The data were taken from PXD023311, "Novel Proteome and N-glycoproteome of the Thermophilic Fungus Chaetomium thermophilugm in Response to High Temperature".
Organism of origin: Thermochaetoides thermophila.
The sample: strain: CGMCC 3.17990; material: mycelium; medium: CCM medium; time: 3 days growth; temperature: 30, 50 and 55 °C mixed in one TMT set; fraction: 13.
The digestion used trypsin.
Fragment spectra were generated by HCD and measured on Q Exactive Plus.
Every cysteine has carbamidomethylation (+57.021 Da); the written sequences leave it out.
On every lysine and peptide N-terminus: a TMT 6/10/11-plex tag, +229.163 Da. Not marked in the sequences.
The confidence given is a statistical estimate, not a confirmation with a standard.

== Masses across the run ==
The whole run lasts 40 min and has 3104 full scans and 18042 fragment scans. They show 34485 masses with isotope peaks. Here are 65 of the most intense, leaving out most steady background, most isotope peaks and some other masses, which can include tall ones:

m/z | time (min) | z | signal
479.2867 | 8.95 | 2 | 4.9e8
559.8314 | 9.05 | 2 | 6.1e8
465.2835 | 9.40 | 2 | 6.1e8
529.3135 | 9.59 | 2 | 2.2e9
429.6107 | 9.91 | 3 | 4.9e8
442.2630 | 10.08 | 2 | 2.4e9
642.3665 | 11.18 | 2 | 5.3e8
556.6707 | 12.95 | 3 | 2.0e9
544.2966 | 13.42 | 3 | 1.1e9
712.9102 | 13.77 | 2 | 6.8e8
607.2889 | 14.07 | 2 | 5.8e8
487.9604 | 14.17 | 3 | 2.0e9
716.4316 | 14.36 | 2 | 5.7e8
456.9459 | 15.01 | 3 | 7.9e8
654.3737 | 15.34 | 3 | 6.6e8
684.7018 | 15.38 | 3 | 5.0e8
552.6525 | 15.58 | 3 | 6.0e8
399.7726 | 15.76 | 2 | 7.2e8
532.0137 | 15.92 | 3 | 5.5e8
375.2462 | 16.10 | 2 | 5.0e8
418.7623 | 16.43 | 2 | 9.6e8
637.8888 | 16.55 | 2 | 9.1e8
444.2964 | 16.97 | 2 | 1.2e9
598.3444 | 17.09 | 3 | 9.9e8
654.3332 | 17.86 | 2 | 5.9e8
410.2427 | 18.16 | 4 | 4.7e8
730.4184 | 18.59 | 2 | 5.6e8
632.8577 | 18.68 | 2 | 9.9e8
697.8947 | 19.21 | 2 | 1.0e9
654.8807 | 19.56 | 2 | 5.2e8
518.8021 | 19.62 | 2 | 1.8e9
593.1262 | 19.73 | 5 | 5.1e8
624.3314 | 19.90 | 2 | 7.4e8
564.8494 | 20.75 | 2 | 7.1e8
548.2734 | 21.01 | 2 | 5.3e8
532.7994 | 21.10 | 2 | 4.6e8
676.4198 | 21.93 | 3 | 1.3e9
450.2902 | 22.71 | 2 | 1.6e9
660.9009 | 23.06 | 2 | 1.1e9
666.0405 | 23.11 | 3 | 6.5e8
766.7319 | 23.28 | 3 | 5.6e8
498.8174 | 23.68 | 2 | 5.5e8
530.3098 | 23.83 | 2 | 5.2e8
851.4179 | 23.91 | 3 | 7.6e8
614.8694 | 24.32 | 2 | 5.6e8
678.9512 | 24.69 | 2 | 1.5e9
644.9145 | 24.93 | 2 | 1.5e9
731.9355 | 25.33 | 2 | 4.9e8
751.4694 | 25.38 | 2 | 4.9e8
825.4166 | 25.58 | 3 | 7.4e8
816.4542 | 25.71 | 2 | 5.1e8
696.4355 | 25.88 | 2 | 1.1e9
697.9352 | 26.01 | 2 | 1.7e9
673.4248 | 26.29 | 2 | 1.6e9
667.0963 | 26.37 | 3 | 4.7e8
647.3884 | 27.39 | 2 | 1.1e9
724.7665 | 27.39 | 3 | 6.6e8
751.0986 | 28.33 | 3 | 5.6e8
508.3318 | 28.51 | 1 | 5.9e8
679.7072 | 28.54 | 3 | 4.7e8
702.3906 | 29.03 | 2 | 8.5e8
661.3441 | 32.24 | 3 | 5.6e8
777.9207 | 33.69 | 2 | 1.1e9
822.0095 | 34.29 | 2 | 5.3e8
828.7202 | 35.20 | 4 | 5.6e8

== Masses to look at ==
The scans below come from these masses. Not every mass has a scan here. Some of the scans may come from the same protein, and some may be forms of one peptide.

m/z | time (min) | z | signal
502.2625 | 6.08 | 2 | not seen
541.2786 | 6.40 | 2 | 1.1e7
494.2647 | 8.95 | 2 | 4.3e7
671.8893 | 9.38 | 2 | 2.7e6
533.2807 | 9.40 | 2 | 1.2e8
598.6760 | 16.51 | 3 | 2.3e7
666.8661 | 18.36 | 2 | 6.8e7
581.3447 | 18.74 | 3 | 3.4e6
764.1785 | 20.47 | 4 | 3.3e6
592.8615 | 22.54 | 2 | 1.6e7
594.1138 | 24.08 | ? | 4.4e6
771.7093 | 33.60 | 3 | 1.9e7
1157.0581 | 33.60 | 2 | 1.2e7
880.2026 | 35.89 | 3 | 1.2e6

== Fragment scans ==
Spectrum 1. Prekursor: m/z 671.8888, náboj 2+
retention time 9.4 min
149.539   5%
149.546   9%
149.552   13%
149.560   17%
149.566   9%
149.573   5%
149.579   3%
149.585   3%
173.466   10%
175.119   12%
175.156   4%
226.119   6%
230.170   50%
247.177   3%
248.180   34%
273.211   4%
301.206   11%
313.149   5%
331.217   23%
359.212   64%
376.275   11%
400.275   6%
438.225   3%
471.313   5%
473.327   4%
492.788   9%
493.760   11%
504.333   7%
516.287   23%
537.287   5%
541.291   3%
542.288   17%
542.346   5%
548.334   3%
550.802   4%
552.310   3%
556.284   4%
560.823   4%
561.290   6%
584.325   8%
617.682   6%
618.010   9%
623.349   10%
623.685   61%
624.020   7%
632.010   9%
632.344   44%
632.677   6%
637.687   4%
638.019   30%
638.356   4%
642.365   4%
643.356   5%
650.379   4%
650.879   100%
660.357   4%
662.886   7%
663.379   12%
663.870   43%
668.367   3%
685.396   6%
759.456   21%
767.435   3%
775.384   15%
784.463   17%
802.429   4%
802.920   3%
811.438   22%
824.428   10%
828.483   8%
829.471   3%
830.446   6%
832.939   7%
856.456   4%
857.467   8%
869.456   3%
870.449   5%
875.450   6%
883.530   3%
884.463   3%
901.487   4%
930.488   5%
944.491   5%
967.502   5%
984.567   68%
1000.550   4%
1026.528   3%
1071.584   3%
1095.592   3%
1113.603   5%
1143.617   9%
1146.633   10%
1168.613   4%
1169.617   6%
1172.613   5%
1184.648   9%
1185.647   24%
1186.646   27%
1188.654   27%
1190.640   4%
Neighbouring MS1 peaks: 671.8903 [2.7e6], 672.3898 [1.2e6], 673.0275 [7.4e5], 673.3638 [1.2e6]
Annotated peaks: 984.57 (y7) | 359.21 (b1) | 230.17 (intact tag) | 331.22 (a1) | 759.46 (y5) | 663.38 (precursor-NH3++) | 376.28 (y1) | 492.79 (y7++) | 584.33 (b3) | 504.33 (y2) | 662.89 (precursor-H2O++) | 967.50 (b7)
Top candidate: EPQSPAQK
Certainty: strong
From: Phosphoacetylglucosamine mutase (CTHT_0052760, G0SDR9, Chaetomium thermophilum)

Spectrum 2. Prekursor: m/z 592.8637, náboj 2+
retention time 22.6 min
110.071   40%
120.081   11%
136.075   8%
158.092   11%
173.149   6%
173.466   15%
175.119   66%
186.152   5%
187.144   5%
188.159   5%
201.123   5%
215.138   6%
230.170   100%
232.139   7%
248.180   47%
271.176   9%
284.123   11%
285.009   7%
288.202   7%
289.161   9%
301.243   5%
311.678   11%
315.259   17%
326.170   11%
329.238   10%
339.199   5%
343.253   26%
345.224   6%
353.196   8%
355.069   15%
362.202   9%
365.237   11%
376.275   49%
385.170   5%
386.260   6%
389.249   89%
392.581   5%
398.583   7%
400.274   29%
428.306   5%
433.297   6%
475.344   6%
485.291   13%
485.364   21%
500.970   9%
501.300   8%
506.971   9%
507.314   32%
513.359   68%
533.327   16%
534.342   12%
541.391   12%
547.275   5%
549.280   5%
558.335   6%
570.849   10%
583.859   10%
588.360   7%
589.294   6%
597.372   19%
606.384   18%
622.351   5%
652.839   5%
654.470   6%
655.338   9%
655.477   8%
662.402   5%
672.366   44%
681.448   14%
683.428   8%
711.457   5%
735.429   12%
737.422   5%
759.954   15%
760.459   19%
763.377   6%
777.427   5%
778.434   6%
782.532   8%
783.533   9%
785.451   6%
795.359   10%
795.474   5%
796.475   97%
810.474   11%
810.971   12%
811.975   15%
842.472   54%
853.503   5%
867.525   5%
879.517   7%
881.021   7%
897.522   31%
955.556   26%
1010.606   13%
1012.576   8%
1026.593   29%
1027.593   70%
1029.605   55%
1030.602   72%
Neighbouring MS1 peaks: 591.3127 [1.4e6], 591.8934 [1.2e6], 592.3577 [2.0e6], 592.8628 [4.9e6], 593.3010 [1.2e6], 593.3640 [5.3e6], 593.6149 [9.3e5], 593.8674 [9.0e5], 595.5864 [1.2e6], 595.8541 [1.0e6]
Annotated peaks: 230.17 (intact tag) | 796.48 (b6) | 389.25 (y3) | 513.36 (b3) | 175.12 (y1) | 842.47 (y8) | 672.37 (y6) | 897.52 (b7) | 400.27 (b2) | 343.25 (b1) | 485.36 (a3) | 315.26 (a1) | 681.45 (b5) | 1010.61 (b8) | 158.09 (y1-NH3) | 284.12 (int. PAD) | 583.86 (precursor-H2O++) | 655.34 (y6-NH3) | 271.18 (y2-NH3) | 879.52 (b7-H2O) | 288.20 (y2) | 785.45 (y7) | 339.20 (int. GLPA) | 385.17 (int. PADT)
Top candidate: LGLPADTLR
Certainty: very strong
From: Ubiquitin-like 1-activating enzyme E1A (CTHT_0025850, G0S685, Chaetomium thermophilum)

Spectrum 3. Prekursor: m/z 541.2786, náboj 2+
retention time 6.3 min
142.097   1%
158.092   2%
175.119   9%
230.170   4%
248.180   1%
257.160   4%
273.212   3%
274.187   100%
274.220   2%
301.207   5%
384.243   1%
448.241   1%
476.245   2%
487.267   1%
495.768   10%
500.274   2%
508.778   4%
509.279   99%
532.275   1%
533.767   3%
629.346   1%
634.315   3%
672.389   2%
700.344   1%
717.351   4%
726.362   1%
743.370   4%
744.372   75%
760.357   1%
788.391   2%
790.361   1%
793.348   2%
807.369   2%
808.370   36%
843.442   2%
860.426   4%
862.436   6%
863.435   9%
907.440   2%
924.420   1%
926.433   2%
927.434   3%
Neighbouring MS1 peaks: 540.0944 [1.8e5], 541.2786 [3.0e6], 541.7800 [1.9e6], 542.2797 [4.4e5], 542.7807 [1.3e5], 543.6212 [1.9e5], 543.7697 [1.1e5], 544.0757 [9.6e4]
Annotated peaks: 274.19 (y2) | 509.28 (precursor-CH4SO++) | 744.37 (b6-CH4SO) | 808.37 (b6) | 175.12 (y1) | 301.21 (b1) | 230.17 (intact tag) | 717.35 (y7-CH4SO) | 257.16 (y2-NH3) | 273.21 (a1) | 634.32 (y6) | 843.44 (b7-CH4SO) | 476.25 (y4) | 907.44 (b7) | 158.09 (y1-NH3) | 384.24 (b2-CH4SO) | 629.35 (b5-CH4SO) | 790.36 (b6-H2O) | 532.28 (precursor-H2O++) | 448.24 (b2)
Top candidate: AM(ox)GTSDVR
Certainty: very strong
From: Putative 60S ribosomal protein (CTHT_0059140, G0SD68, Chaetomium thermophilum)

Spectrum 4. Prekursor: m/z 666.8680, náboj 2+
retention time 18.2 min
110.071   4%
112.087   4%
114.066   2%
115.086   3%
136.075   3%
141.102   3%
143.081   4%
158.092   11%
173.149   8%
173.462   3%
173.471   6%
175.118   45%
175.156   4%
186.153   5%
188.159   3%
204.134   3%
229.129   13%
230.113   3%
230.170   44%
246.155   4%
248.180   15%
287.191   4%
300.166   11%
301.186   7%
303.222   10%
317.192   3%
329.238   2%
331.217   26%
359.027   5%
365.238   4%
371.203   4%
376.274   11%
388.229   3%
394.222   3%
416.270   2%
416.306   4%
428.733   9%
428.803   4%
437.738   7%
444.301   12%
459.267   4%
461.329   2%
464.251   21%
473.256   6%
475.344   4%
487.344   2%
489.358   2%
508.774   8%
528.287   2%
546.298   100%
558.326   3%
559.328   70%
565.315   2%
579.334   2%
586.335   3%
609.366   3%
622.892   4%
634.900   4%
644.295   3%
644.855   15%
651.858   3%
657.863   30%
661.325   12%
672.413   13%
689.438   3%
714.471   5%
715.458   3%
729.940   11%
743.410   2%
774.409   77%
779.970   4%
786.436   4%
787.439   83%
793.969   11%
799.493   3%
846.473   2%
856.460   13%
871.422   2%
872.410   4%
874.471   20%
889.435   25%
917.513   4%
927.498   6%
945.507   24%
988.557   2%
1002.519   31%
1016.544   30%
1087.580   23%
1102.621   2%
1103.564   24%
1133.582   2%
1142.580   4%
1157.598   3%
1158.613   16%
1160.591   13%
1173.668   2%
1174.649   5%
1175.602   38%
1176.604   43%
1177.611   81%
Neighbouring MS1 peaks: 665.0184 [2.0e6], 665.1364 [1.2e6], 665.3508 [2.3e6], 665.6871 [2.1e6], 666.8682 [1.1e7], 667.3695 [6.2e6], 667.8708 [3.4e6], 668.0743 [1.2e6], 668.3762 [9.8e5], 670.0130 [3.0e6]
Annotated peaks: 546.30 (y6) | 787.44 (b5) | 774.41 (y8) | 559.33 (b3) | 175.12 (y1) | 230.17 (intact tag) | 1002.52 (y10) | 657.86 (precursor-H2O++) | 1016.54 (b8) | 331.22 (b1) | 889.44 (y9) | 945.51 (b7) | 1087.58 (b9) | 874.47 (b6) | 1158.61 (b10) | 672.41 (b4) | 229.13 (y2-NH3) | 856.46 (b6-H2O) | 661.33 (y7) | 444.30 (b2) | 300.17 (y3-NH3) | 158.09 (y1-NH3) | 303.22 (a1) | 927.50 (b7-H2O) | 917.51 (a7) | 246.16 (y2) | 459.27 (y5) | 416.31 (a2) | 872.41 (y9-NH3) | 112.09 (immonium R-NH3) | 143.08 (int. AA) | 371.20 (y4-NH3) | 317.19 (y3) | 388.23 (y4) | 230.11 (int. SAA) | 644.30 (y7-NH3) | 115.09 (int. AA-CO) | 528.29 (y6-H2O) | 846.47 (a6) | 871.42 (y9-H2O)
Top candidate: TLDLDSAAAAR
Certainty: very strong
From: Ubiquitin carboxyl-terminal hydrolase-like protein (CTHT_0026420, G0S6J3, Chaetomium thermophilum)

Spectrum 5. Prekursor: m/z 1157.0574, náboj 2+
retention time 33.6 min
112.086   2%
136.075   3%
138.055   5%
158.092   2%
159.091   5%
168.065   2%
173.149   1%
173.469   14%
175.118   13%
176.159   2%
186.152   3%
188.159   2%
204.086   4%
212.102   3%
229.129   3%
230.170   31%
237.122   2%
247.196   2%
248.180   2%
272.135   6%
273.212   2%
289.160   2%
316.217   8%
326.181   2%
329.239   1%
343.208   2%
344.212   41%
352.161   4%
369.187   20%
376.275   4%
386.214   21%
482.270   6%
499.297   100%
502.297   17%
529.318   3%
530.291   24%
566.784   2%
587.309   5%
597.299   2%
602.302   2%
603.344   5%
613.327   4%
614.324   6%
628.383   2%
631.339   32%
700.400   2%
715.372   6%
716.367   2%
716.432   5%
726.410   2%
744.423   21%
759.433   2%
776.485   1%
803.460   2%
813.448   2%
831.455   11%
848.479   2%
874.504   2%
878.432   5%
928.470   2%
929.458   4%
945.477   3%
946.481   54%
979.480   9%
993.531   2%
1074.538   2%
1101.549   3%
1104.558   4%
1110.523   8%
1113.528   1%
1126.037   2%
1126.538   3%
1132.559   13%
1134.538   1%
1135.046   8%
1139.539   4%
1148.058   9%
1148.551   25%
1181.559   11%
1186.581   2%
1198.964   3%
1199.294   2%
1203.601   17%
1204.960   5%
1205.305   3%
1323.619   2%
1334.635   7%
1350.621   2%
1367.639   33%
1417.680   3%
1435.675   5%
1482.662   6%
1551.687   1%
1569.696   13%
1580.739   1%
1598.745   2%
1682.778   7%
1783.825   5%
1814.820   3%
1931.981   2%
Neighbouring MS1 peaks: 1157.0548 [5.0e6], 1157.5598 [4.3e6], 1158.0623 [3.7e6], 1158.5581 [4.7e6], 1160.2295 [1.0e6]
Annotated peaks: 499.30 (y4) | 946.48 (b6) | 344.21 (b1) | 1367.64 (y11) | 631.34 (b3) | 230.17 (intact tag) | 1148.55 (precursor-NH3++) | 530.29 (b2) | 386.21 (y3) | 744.42 (b4) | 369.19 (y3-NH3) | 1203.60 (b8) | 502.30 (a2) | 175.12 (y1) | 1132.56 (b7) | 1569.70 (y13) | 831.46 (b5) | 1181.56 (y10) | 1148.06 (precursor-H2O++) | 979.48 (y8) | 1110.52 (y9) | 316.22 (a1) | 1682.78 (y14) | 1334.64 (b9) | 1482.66 (y12) | 614.32 (y5) | 272.14 (y2-NH3) | 715.37 (y6) | 482.27 (y4-NH3) | 603.34 (a3) | 878.43 (y7) | 1435.68 (b10) | 159.09 (immonium W) | 716.43 (a4) | 1783.83 (y15) | 1104.56 (a7) | 613.33 (b3-H2O) | 929.46 (b6-NH3) | 1814.82 (b13) | 1417.68 (b10-H2O) | 212.10 (int. PN) | 136.08 (immonium Y) | 928.47 (b6-H2O) | 726.41 (b4-H2O) | 803.46 (a5) | 158.09 (y1-NH3) | 289.16 (y2) | 597.30 (y5-NH3) | 112.09 (immonium R-NH3) | 813.45 (b5-H2O) | 1598.75 (b11) | 1350.62 (y11-NH3) | 1551.69 (y13-H2O) | 1580.74 (b11-H2O)
Top candidate: NWTLSDWAMTYTDLPNR
Certainty: very strong
From: Phosphoacetylglucosamine mutase (CTHT_0052760, G0SDR9, Chaetomium thermophilum)

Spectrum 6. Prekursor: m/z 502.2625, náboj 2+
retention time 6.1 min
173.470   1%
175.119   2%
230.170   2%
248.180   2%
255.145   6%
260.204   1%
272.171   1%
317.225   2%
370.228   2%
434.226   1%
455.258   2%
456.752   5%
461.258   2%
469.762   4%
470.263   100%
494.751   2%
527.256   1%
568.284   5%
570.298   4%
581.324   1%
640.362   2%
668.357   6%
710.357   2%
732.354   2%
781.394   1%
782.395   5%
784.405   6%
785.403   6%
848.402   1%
Annotated peaks: 470.26 (precursor-CH4SO++) | 668.36 (b6-CH4SO) | 255.15 (y2-NH3) | 570.30 (y6) | 230.17 (intact tag) | 175.12 (y1) | 732.35 (b6) | 370.23 (b2-CH4SO) | 272.17 (y2) | 581.32 (b5-CH4SO) | 434.23 (b2)
Top candidate: GM(ox)PGGSPR
Certainty: strong
From: Prohibitin (CTHT_0057460, G0SCJ5, Chaetomium thermophilum)

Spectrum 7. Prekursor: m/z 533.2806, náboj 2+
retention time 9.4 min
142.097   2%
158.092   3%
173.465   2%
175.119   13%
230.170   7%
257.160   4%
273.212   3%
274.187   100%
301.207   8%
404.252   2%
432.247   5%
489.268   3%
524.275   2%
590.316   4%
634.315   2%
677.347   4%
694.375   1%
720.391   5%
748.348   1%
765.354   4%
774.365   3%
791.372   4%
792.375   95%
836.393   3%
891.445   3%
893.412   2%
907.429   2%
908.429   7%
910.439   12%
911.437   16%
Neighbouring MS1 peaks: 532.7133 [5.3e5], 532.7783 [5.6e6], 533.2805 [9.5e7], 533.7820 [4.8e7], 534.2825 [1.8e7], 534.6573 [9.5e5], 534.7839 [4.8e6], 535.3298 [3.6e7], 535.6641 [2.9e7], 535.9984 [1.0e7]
Against scan 3, this peptide measures about 16.00 Da lighter. The peaks in common include scan 3's b1, y1, y2 and y6. Moved by the same mass: that scan's b2 to 432.25, b6 to 792.38, b7 to 891.45.
Annotated peaks: 274.19 (y2) | 792.38 (b6) | 175.12 (y1) | 301.21 (b1) | 230.17 (intact tag) | 432.25 (b2) | 677.35 (b5) | 257.16 (y2-NH3) | 765.35 (y7) | 590.32 (b4) | 774.37 (b6-H2O) | 891.45 (b7) | 273.21 (a1) | 489.27 (b3) | 158.09 (y1-NH3) | 634.32 (y6) | 524.28 (precursor-H2O++) | 404.25 (a2)
Top candidate: AMGTSDVR
Certainty: very strong
From: Putative 60S ribosomal protein (CTHT_0059140, G0SD68, Chaetomium thermophilum)

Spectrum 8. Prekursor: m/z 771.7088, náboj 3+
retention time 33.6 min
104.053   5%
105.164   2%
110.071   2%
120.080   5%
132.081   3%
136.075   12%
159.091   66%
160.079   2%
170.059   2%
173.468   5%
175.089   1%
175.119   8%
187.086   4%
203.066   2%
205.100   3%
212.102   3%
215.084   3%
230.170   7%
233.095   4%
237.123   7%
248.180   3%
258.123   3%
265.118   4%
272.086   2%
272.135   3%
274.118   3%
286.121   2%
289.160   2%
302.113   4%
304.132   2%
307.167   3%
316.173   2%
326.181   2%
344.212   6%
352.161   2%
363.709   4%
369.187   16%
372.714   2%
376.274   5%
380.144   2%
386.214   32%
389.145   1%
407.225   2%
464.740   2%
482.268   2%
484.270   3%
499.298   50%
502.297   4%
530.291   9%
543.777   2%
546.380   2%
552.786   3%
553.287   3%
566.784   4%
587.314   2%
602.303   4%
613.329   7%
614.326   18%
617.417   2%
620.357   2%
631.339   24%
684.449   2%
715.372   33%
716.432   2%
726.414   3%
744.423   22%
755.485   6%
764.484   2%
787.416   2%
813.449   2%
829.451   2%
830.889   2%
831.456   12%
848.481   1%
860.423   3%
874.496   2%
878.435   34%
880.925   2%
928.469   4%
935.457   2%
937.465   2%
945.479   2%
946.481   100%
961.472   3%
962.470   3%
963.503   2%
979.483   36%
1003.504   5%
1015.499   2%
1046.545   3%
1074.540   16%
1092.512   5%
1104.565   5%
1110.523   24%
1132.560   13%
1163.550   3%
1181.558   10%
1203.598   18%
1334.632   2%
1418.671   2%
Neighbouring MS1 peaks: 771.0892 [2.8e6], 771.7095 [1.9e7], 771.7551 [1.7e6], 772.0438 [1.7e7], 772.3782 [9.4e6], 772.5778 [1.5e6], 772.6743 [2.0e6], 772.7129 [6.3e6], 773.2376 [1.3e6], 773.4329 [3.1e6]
Same neutral mass as scan 5, at another charge and at about the same time. Recurring here: that scan's y3, y4, y5, y6, y7, y8, y9 and y10.
Annotated peaks: 946.48 (b6) | 159.09 (immonium W) | 499.30 (y4) | 979.48 (y8) | 878.44 (y7) | 715.37 (y6) | 386.21 (y3) | 1110.52 (y9) | 631.34 (b3) | 744.42 (b4) | 614.33 (y5) | 1203.60 (b8) | 369.19 (y3-NH3) | 1132.56 (b7) | 831.46 (b5) | 136.08 (immonium Y) | 1181.56 (y10) | 530.29 (b2) | 175.12 (y1) | 613.33 (b3-H2O) | 237.12 (int. TY-CO) | 230.17 (intact tag) | 344.21 (b1) | 104.05 (immonium M) | 1092.51 (y9-H2O) | 1104.57 (a7) | 265.12 (int. TY) | 928.47 (b6-H2O) | 233.10 (int. MT) | 302.11 (int. DW) | 502.30 (a2) | 274.12 (int. DW-CO) | 962.47 (y8-H2O iso1) | 215.08 (int. MT-H2O) | 961.47 (y8-H2O) | 726.41 (b4-H2O) | 1163.55 (y10-H2O) | 272.14 (y2-NH3) | 258.12 (int. WA) | 860.42 (y7-H2O) | 205.10 (int. MT-CO) | 212.10 (int. PN) | 482.27 (y4-NH3) | 380.14 (int. YTD) | 1334.63 (b9) | 286.12 (int. AMT-H2O) | 813.45 (b5-H2O) | 203.07 (int. SD) | 289.16 (y2) | 304.13 (int. AMT) | 1418.67 (b10-NH3) | 716.43 (a4) | 389.15 (int. SDW)
Top candidate: NWTLSDWAMTYTDLPNR
Certainty: very strong
From: Phosphoacetylglucosamine mutase (CTHT_0052760, G0SDR9, Chaetomium thermophilum)

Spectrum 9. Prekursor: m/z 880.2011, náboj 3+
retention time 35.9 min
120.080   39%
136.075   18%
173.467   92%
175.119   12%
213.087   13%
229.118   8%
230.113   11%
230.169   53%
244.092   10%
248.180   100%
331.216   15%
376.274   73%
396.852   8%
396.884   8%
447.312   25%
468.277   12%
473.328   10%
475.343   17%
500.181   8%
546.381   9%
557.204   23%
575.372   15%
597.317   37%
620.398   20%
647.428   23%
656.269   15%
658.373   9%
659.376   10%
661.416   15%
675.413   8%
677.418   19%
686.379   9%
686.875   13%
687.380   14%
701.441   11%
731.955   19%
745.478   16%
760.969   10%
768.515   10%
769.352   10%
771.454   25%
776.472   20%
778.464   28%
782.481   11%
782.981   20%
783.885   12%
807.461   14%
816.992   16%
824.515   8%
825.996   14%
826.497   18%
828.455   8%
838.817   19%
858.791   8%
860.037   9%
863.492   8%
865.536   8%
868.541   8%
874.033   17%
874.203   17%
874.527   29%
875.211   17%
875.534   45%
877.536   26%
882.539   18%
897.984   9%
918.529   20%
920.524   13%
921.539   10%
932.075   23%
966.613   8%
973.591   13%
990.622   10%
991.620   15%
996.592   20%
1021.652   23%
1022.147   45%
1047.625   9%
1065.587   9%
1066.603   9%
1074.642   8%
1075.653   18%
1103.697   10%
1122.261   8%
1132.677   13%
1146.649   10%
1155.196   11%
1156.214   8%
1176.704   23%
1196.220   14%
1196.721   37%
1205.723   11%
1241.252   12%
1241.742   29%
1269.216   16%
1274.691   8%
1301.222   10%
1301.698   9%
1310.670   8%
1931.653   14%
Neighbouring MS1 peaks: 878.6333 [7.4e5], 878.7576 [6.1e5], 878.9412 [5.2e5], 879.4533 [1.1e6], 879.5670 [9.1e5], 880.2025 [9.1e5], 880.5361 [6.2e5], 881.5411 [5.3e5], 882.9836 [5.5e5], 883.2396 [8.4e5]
Annotated peaks: none made
Top candidate: no peptide assigned

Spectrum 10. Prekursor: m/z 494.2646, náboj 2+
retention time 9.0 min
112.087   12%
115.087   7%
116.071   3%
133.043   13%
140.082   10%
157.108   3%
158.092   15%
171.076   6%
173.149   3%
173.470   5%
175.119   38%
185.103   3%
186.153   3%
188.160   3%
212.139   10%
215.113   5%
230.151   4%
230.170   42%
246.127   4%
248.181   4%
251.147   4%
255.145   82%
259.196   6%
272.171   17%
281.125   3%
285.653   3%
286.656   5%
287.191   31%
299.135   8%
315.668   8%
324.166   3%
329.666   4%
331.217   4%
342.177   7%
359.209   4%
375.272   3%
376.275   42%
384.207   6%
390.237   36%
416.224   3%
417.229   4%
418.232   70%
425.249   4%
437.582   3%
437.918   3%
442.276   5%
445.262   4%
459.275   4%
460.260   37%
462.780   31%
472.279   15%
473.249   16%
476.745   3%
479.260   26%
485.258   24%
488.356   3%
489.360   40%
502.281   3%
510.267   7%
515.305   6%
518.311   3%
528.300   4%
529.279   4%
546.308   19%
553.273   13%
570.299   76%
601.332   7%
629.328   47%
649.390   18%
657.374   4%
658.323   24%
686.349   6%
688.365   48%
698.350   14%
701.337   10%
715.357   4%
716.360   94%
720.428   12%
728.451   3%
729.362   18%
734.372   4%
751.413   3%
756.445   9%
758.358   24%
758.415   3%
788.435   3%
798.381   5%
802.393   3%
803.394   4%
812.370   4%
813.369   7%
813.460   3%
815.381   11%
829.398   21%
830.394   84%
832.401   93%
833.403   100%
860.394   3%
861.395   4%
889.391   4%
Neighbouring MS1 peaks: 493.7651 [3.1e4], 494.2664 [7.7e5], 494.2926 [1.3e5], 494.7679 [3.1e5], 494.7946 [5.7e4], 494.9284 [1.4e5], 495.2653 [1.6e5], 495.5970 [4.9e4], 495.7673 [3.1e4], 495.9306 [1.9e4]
Against scan 6, the neutral mass is about 16.00 Da lighter. Shared peaks include that scan's y1, y2 and y6. Shifted by that mass: that scan's b2 to 418.23, b6 to 716.36.
Annotated peaks: 716.36 (b6) | 255.15 (y2-NH3) | 570.30 (y6) | 418.23 (b2) | 688.37 (a6) | 629.33 (b5) | 230.17 (intact tag) | 175.12 (y1) | 390.24 (a2) | 287.19 (b1) | 485.26 (precursor-H2O++) | 272.17 (y2) | 473.25 (y5) | 158.09 (y1-NH3) | 698.35 (b6-H2O) | 553.27 (y6-NH3) | 112.09 (immonium R-NH3) | 701.34 (y7) | 299.14 (int. PGGS) | 601.33 (a5) | 342.18 (y3-NH3) | 259.20 (a1) | 157.11 (y1-H2O) | 416.22 (y4) | 285.65 (y6++)
Top candidate: GMPGGSPR
Certainty: very strong
From: Prohibitin (CTHT_0057460, G0SCJ5, Chaetomium thermophilum)

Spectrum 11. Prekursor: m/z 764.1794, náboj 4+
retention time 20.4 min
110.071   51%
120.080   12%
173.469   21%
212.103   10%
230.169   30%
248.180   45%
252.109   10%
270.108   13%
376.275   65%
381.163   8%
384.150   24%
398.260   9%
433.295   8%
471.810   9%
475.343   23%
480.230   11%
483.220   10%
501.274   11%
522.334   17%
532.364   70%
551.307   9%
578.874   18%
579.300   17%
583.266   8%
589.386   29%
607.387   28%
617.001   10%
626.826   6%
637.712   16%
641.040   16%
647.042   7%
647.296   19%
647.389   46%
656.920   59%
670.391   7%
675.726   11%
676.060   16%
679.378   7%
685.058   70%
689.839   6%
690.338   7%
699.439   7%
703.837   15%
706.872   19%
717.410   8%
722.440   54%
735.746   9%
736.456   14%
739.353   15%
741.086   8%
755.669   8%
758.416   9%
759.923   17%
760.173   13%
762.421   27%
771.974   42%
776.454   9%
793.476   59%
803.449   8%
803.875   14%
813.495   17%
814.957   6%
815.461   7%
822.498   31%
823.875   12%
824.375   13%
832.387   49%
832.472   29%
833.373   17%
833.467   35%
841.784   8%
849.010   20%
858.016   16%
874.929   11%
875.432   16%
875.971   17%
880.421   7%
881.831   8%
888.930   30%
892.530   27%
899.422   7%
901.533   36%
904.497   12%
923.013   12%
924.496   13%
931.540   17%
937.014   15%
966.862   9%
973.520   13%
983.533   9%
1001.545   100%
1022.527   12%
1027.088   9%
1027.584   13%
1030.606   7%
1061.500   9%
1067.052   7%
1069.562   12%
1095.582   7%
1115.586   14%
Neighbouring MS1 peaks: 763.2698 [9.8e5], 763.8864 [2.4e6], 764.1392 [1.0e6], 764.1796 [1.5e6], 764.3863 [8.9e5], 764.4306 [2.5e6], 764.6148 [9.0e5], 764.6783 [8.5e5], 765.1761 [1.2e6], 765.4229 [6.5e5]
Annotated peaks: 1001.55 (y8) | 685.06 (b16+++) | 532.36 (y3) | 376.28 (y1) | 656.92 (b9++) | 722.44 (b10++) | 110.07 (immonium H) | 647.39 (y4) | 771.97 (b11++) | 901.53 (b14++) | 822.50 (b12++) | 230.17 (intact tag) | 607.39 (b8++) | 892.53 (b14-H2O++) | 762.42 (y5) | 475.34 (y2) | 849.01 (b13-H2O++) | 578.87 (b7++) | 522.33 (b6++) | 813.50 (b12-H2O++) | 759.92 (precursor-NH3++++) | 858.02 (b13++) | 1115.59 (y9) | 760.17 (precursor-NH3++++ iso1) | 1027.58 (b16++ iso1) | 904.50 (y7) | 501.27 (y8++) | 212.10 (int. NP) | 252.11 (int. HN) | 471.81 (b5++) | 1027.09 (b16++) | 983.53 (y8-H2O) | 717.41 (b17+++) | 741.09 (b18+++) | 647.04 (b15+++) | 626.83 (y10++)
Top candidate: KLGGQTIGVMVTASHNPAADN(deam)GVK
Certainty: very strong
From: Phosphoacetylglucosamine mutase (CTHT_0052760, G0SDR9, Chaetomium thermophilum)

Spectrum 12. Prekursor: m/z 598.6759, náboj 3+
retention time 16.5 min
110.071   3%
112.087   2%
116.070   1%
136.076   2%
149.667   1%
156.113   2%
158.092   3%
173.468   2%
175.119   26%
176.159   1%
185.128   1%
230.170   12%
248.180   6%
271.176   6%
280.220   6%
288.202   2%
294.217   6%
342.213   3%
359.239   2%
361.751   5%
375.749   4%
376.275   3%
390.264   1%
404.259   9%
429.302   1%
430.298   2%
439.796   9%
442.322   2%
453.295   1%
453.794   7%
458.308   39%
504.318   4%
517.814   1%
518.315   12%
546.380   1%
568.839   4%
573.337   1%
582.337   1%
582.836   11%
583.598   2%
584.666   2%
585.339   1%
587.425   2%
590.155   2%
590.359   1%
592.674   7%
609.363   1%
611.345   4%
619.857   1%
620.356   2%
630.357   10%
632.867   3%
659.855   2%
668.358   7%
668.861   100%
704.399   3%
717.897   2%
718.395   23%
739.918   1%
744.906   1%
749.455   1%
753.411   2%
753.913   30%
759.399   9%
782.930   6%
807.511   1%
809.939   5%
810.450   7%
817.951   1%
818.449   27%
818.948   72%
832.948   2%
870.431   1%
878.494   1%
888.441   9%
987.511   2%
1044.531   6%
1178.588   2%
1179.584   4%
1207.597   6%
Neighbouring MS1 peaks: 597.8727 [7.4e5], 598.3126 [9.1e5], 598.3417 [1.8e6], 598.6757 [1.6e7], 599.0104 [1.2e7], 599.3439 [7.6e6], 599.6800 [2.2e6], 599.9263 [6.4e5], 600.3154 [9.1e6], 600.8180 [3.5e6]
Annotated peaks: 668.86 (b8++) | 458.31 (y4) | 753.91 (b10++) | 175.12 (y1) | 718.40 (b9++) | 230.17 (intact tag) | 518.32 (b5++) | 582.84 (b6++) | 630.36 (y6) | 888.44 (y8) | 404.26 (b3++) | 759.40 (y7) | 592.67 (precursor-H2O+++) | 810.45 (b11++) | 453.79 (b4++) | 1207.60 (y11) | 271.18 (y2-NH3) | 294.22 (b1++) | 1044.53 (y10) | 375.75 (b2++) | 611.35 (b7++) | 158.09 (y1-NH3) | 342.21 (y3-NH3) | 987.51 (y9) | 359.24 (y3) | 659.86 (b8-H2O++) | 112.09 (immonium R-NH3) | 587.43 (b1) | 288.20 (y2) | 136.08 (immonium Y) | 744.91 (b10-H2O++) | 573.34 (y5) | 185.13 (int. AL) | 807.51 (b3) | 870.43 (y8-H2O)
Top candidate: KYGVEEGDVALR
Certainty: very strong
From: Alpha-keto ester reductase-like protein (CTHT_0006030, G0RYA8, Chaetomium thermophilum)

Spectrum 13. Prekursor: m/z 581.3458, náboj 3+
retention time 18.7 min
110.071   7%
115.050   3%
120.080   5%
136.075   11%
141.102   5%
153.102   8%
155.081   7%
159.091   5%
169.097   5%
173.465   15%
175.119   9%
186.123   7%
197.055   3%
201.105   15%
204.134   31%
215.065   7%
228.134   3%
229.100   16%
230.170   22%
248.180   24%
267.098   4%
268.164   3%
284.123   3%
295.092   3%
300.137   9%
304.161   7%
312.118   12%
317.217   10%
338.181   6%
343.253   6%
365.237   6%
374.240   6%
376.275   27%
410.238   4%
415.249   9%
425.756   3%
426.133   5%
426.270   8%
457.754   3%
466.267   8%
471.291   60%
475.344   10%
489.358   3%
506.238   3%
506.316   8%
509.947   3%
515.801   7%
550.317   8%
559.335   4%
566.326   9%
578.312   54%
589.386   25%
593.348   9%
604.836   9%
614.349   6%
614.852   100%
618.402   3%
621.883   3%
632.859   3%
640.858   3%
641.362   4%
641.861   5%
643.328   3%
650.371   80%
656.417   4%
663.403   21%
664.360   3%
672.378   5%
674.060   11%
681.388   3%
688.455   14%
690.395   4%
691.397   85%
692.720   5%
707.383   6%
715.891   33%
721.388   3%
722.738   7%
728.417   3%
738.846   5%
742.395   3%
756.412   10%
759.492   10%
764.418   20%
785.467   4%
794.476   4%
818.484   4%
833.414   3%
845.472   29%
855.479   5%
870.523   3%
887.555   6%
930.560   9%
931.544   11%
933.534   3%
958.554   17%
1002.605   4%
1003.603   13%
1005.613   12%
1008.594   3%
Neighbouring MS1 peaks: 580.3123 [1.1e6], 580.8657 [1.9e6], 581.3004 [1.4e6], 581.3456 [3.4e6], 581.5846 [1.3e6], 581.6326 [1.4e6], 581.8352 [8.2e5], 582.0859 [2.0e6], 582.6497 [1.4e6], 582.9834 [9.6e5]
Annotated peaks: 376.28 (y1) | 589.39 (y3) | 230.17 (intact tag) | 688.46 (y4) | 136.08 (immonium Y) | 759.49 (y5) | 756.41 (b4) | 475.34 (y2) | 593.35 (b3) | 506.32 (b2) | 887.56 (y6) | 343.25 (b1) | 855.48 (b5) | 728.42 (a4) | 870.52 (y6-NH3)
Top candidate: LYSYVQAVNVK
Certainty: very strong
From: Putative 60S ribosomal protein (CTHT_0059140, G0SD68, Chaetomium thermophilum)

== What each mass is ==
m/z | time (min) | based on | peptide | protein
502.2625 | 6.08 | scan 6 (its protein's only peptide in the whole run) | GM(ox)PGGSPR | Prohibitin (G0SCJ5) (rests on one peptide)
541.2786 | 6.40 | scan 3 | AM(ox)GTSDVR | Putative 60S ribosomal protein (G0SD68)
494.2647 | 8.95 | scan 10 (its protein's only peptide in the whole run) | GMPGGSPR | Prohibitin (G0SCJ5) (rests on one peptide)
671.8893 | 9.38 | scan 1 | EPQSPAQK | Phosphoacetylglucosamine mutase (G0SDR9)
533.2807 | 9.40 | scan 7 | AMGTSDVR | Putative 60S ribosomal protein (G0SD68)
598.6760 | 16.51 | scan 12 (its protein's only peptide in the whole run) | KYGVEEGDVALR | Alpha-keto ester reductase-like protein (G0RYA8) (rests on one peptide)
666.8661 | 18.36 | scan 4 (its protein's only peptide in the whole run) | TLDLDSAAAAR | Ubiquitin carboxyl-terminal hydrolase-like protein (G0S6J3) (rests on one peptide)
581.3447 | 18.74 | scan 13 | LYSYVQAVNVK | Putative 60S ribosomal protein (G0SD68)
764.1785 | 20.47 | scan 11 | KLGGQTIGVMVTASHNPAADN(deam)GVK | Phosphoacetylglucosamine mutase (G0SDR9)
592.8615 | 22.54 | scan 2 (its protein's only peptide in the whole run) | LGLPADTLR | Ubiquitin-like 1-activating enzyme E1A (G0S685) (rests on one peptide)
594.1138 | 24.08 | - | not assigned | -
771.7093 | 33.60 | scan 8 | NWTLSDWAMTYTDLPNR | Phosphoacetylglucosamine mutase (G0SDR9)
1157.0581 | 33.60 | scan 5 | NWTLSDWAMTYTDLPNR | Phosphoacetylglucosamine mutase (G0SDR9)
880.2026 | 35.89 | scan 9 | not assigned | -

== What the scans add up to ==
- Scans 1, 5, 8 and 11: 3 peptides of Phosphoacetylglucosamine mutase (CTHT_0052760, G0SDR9, Chaetomium thermophilum). These scans cover residues 57-80, 404-411 and 446-462 of its 618 residues.
- Scans 3, 7 and 13: 2 peptides of Putative 60S ribosomal protein (CTHT_0059140, G0SD68, Chaetomium thermophilum). These scans cover residues 51-58 and 97-107 of its 120 residues.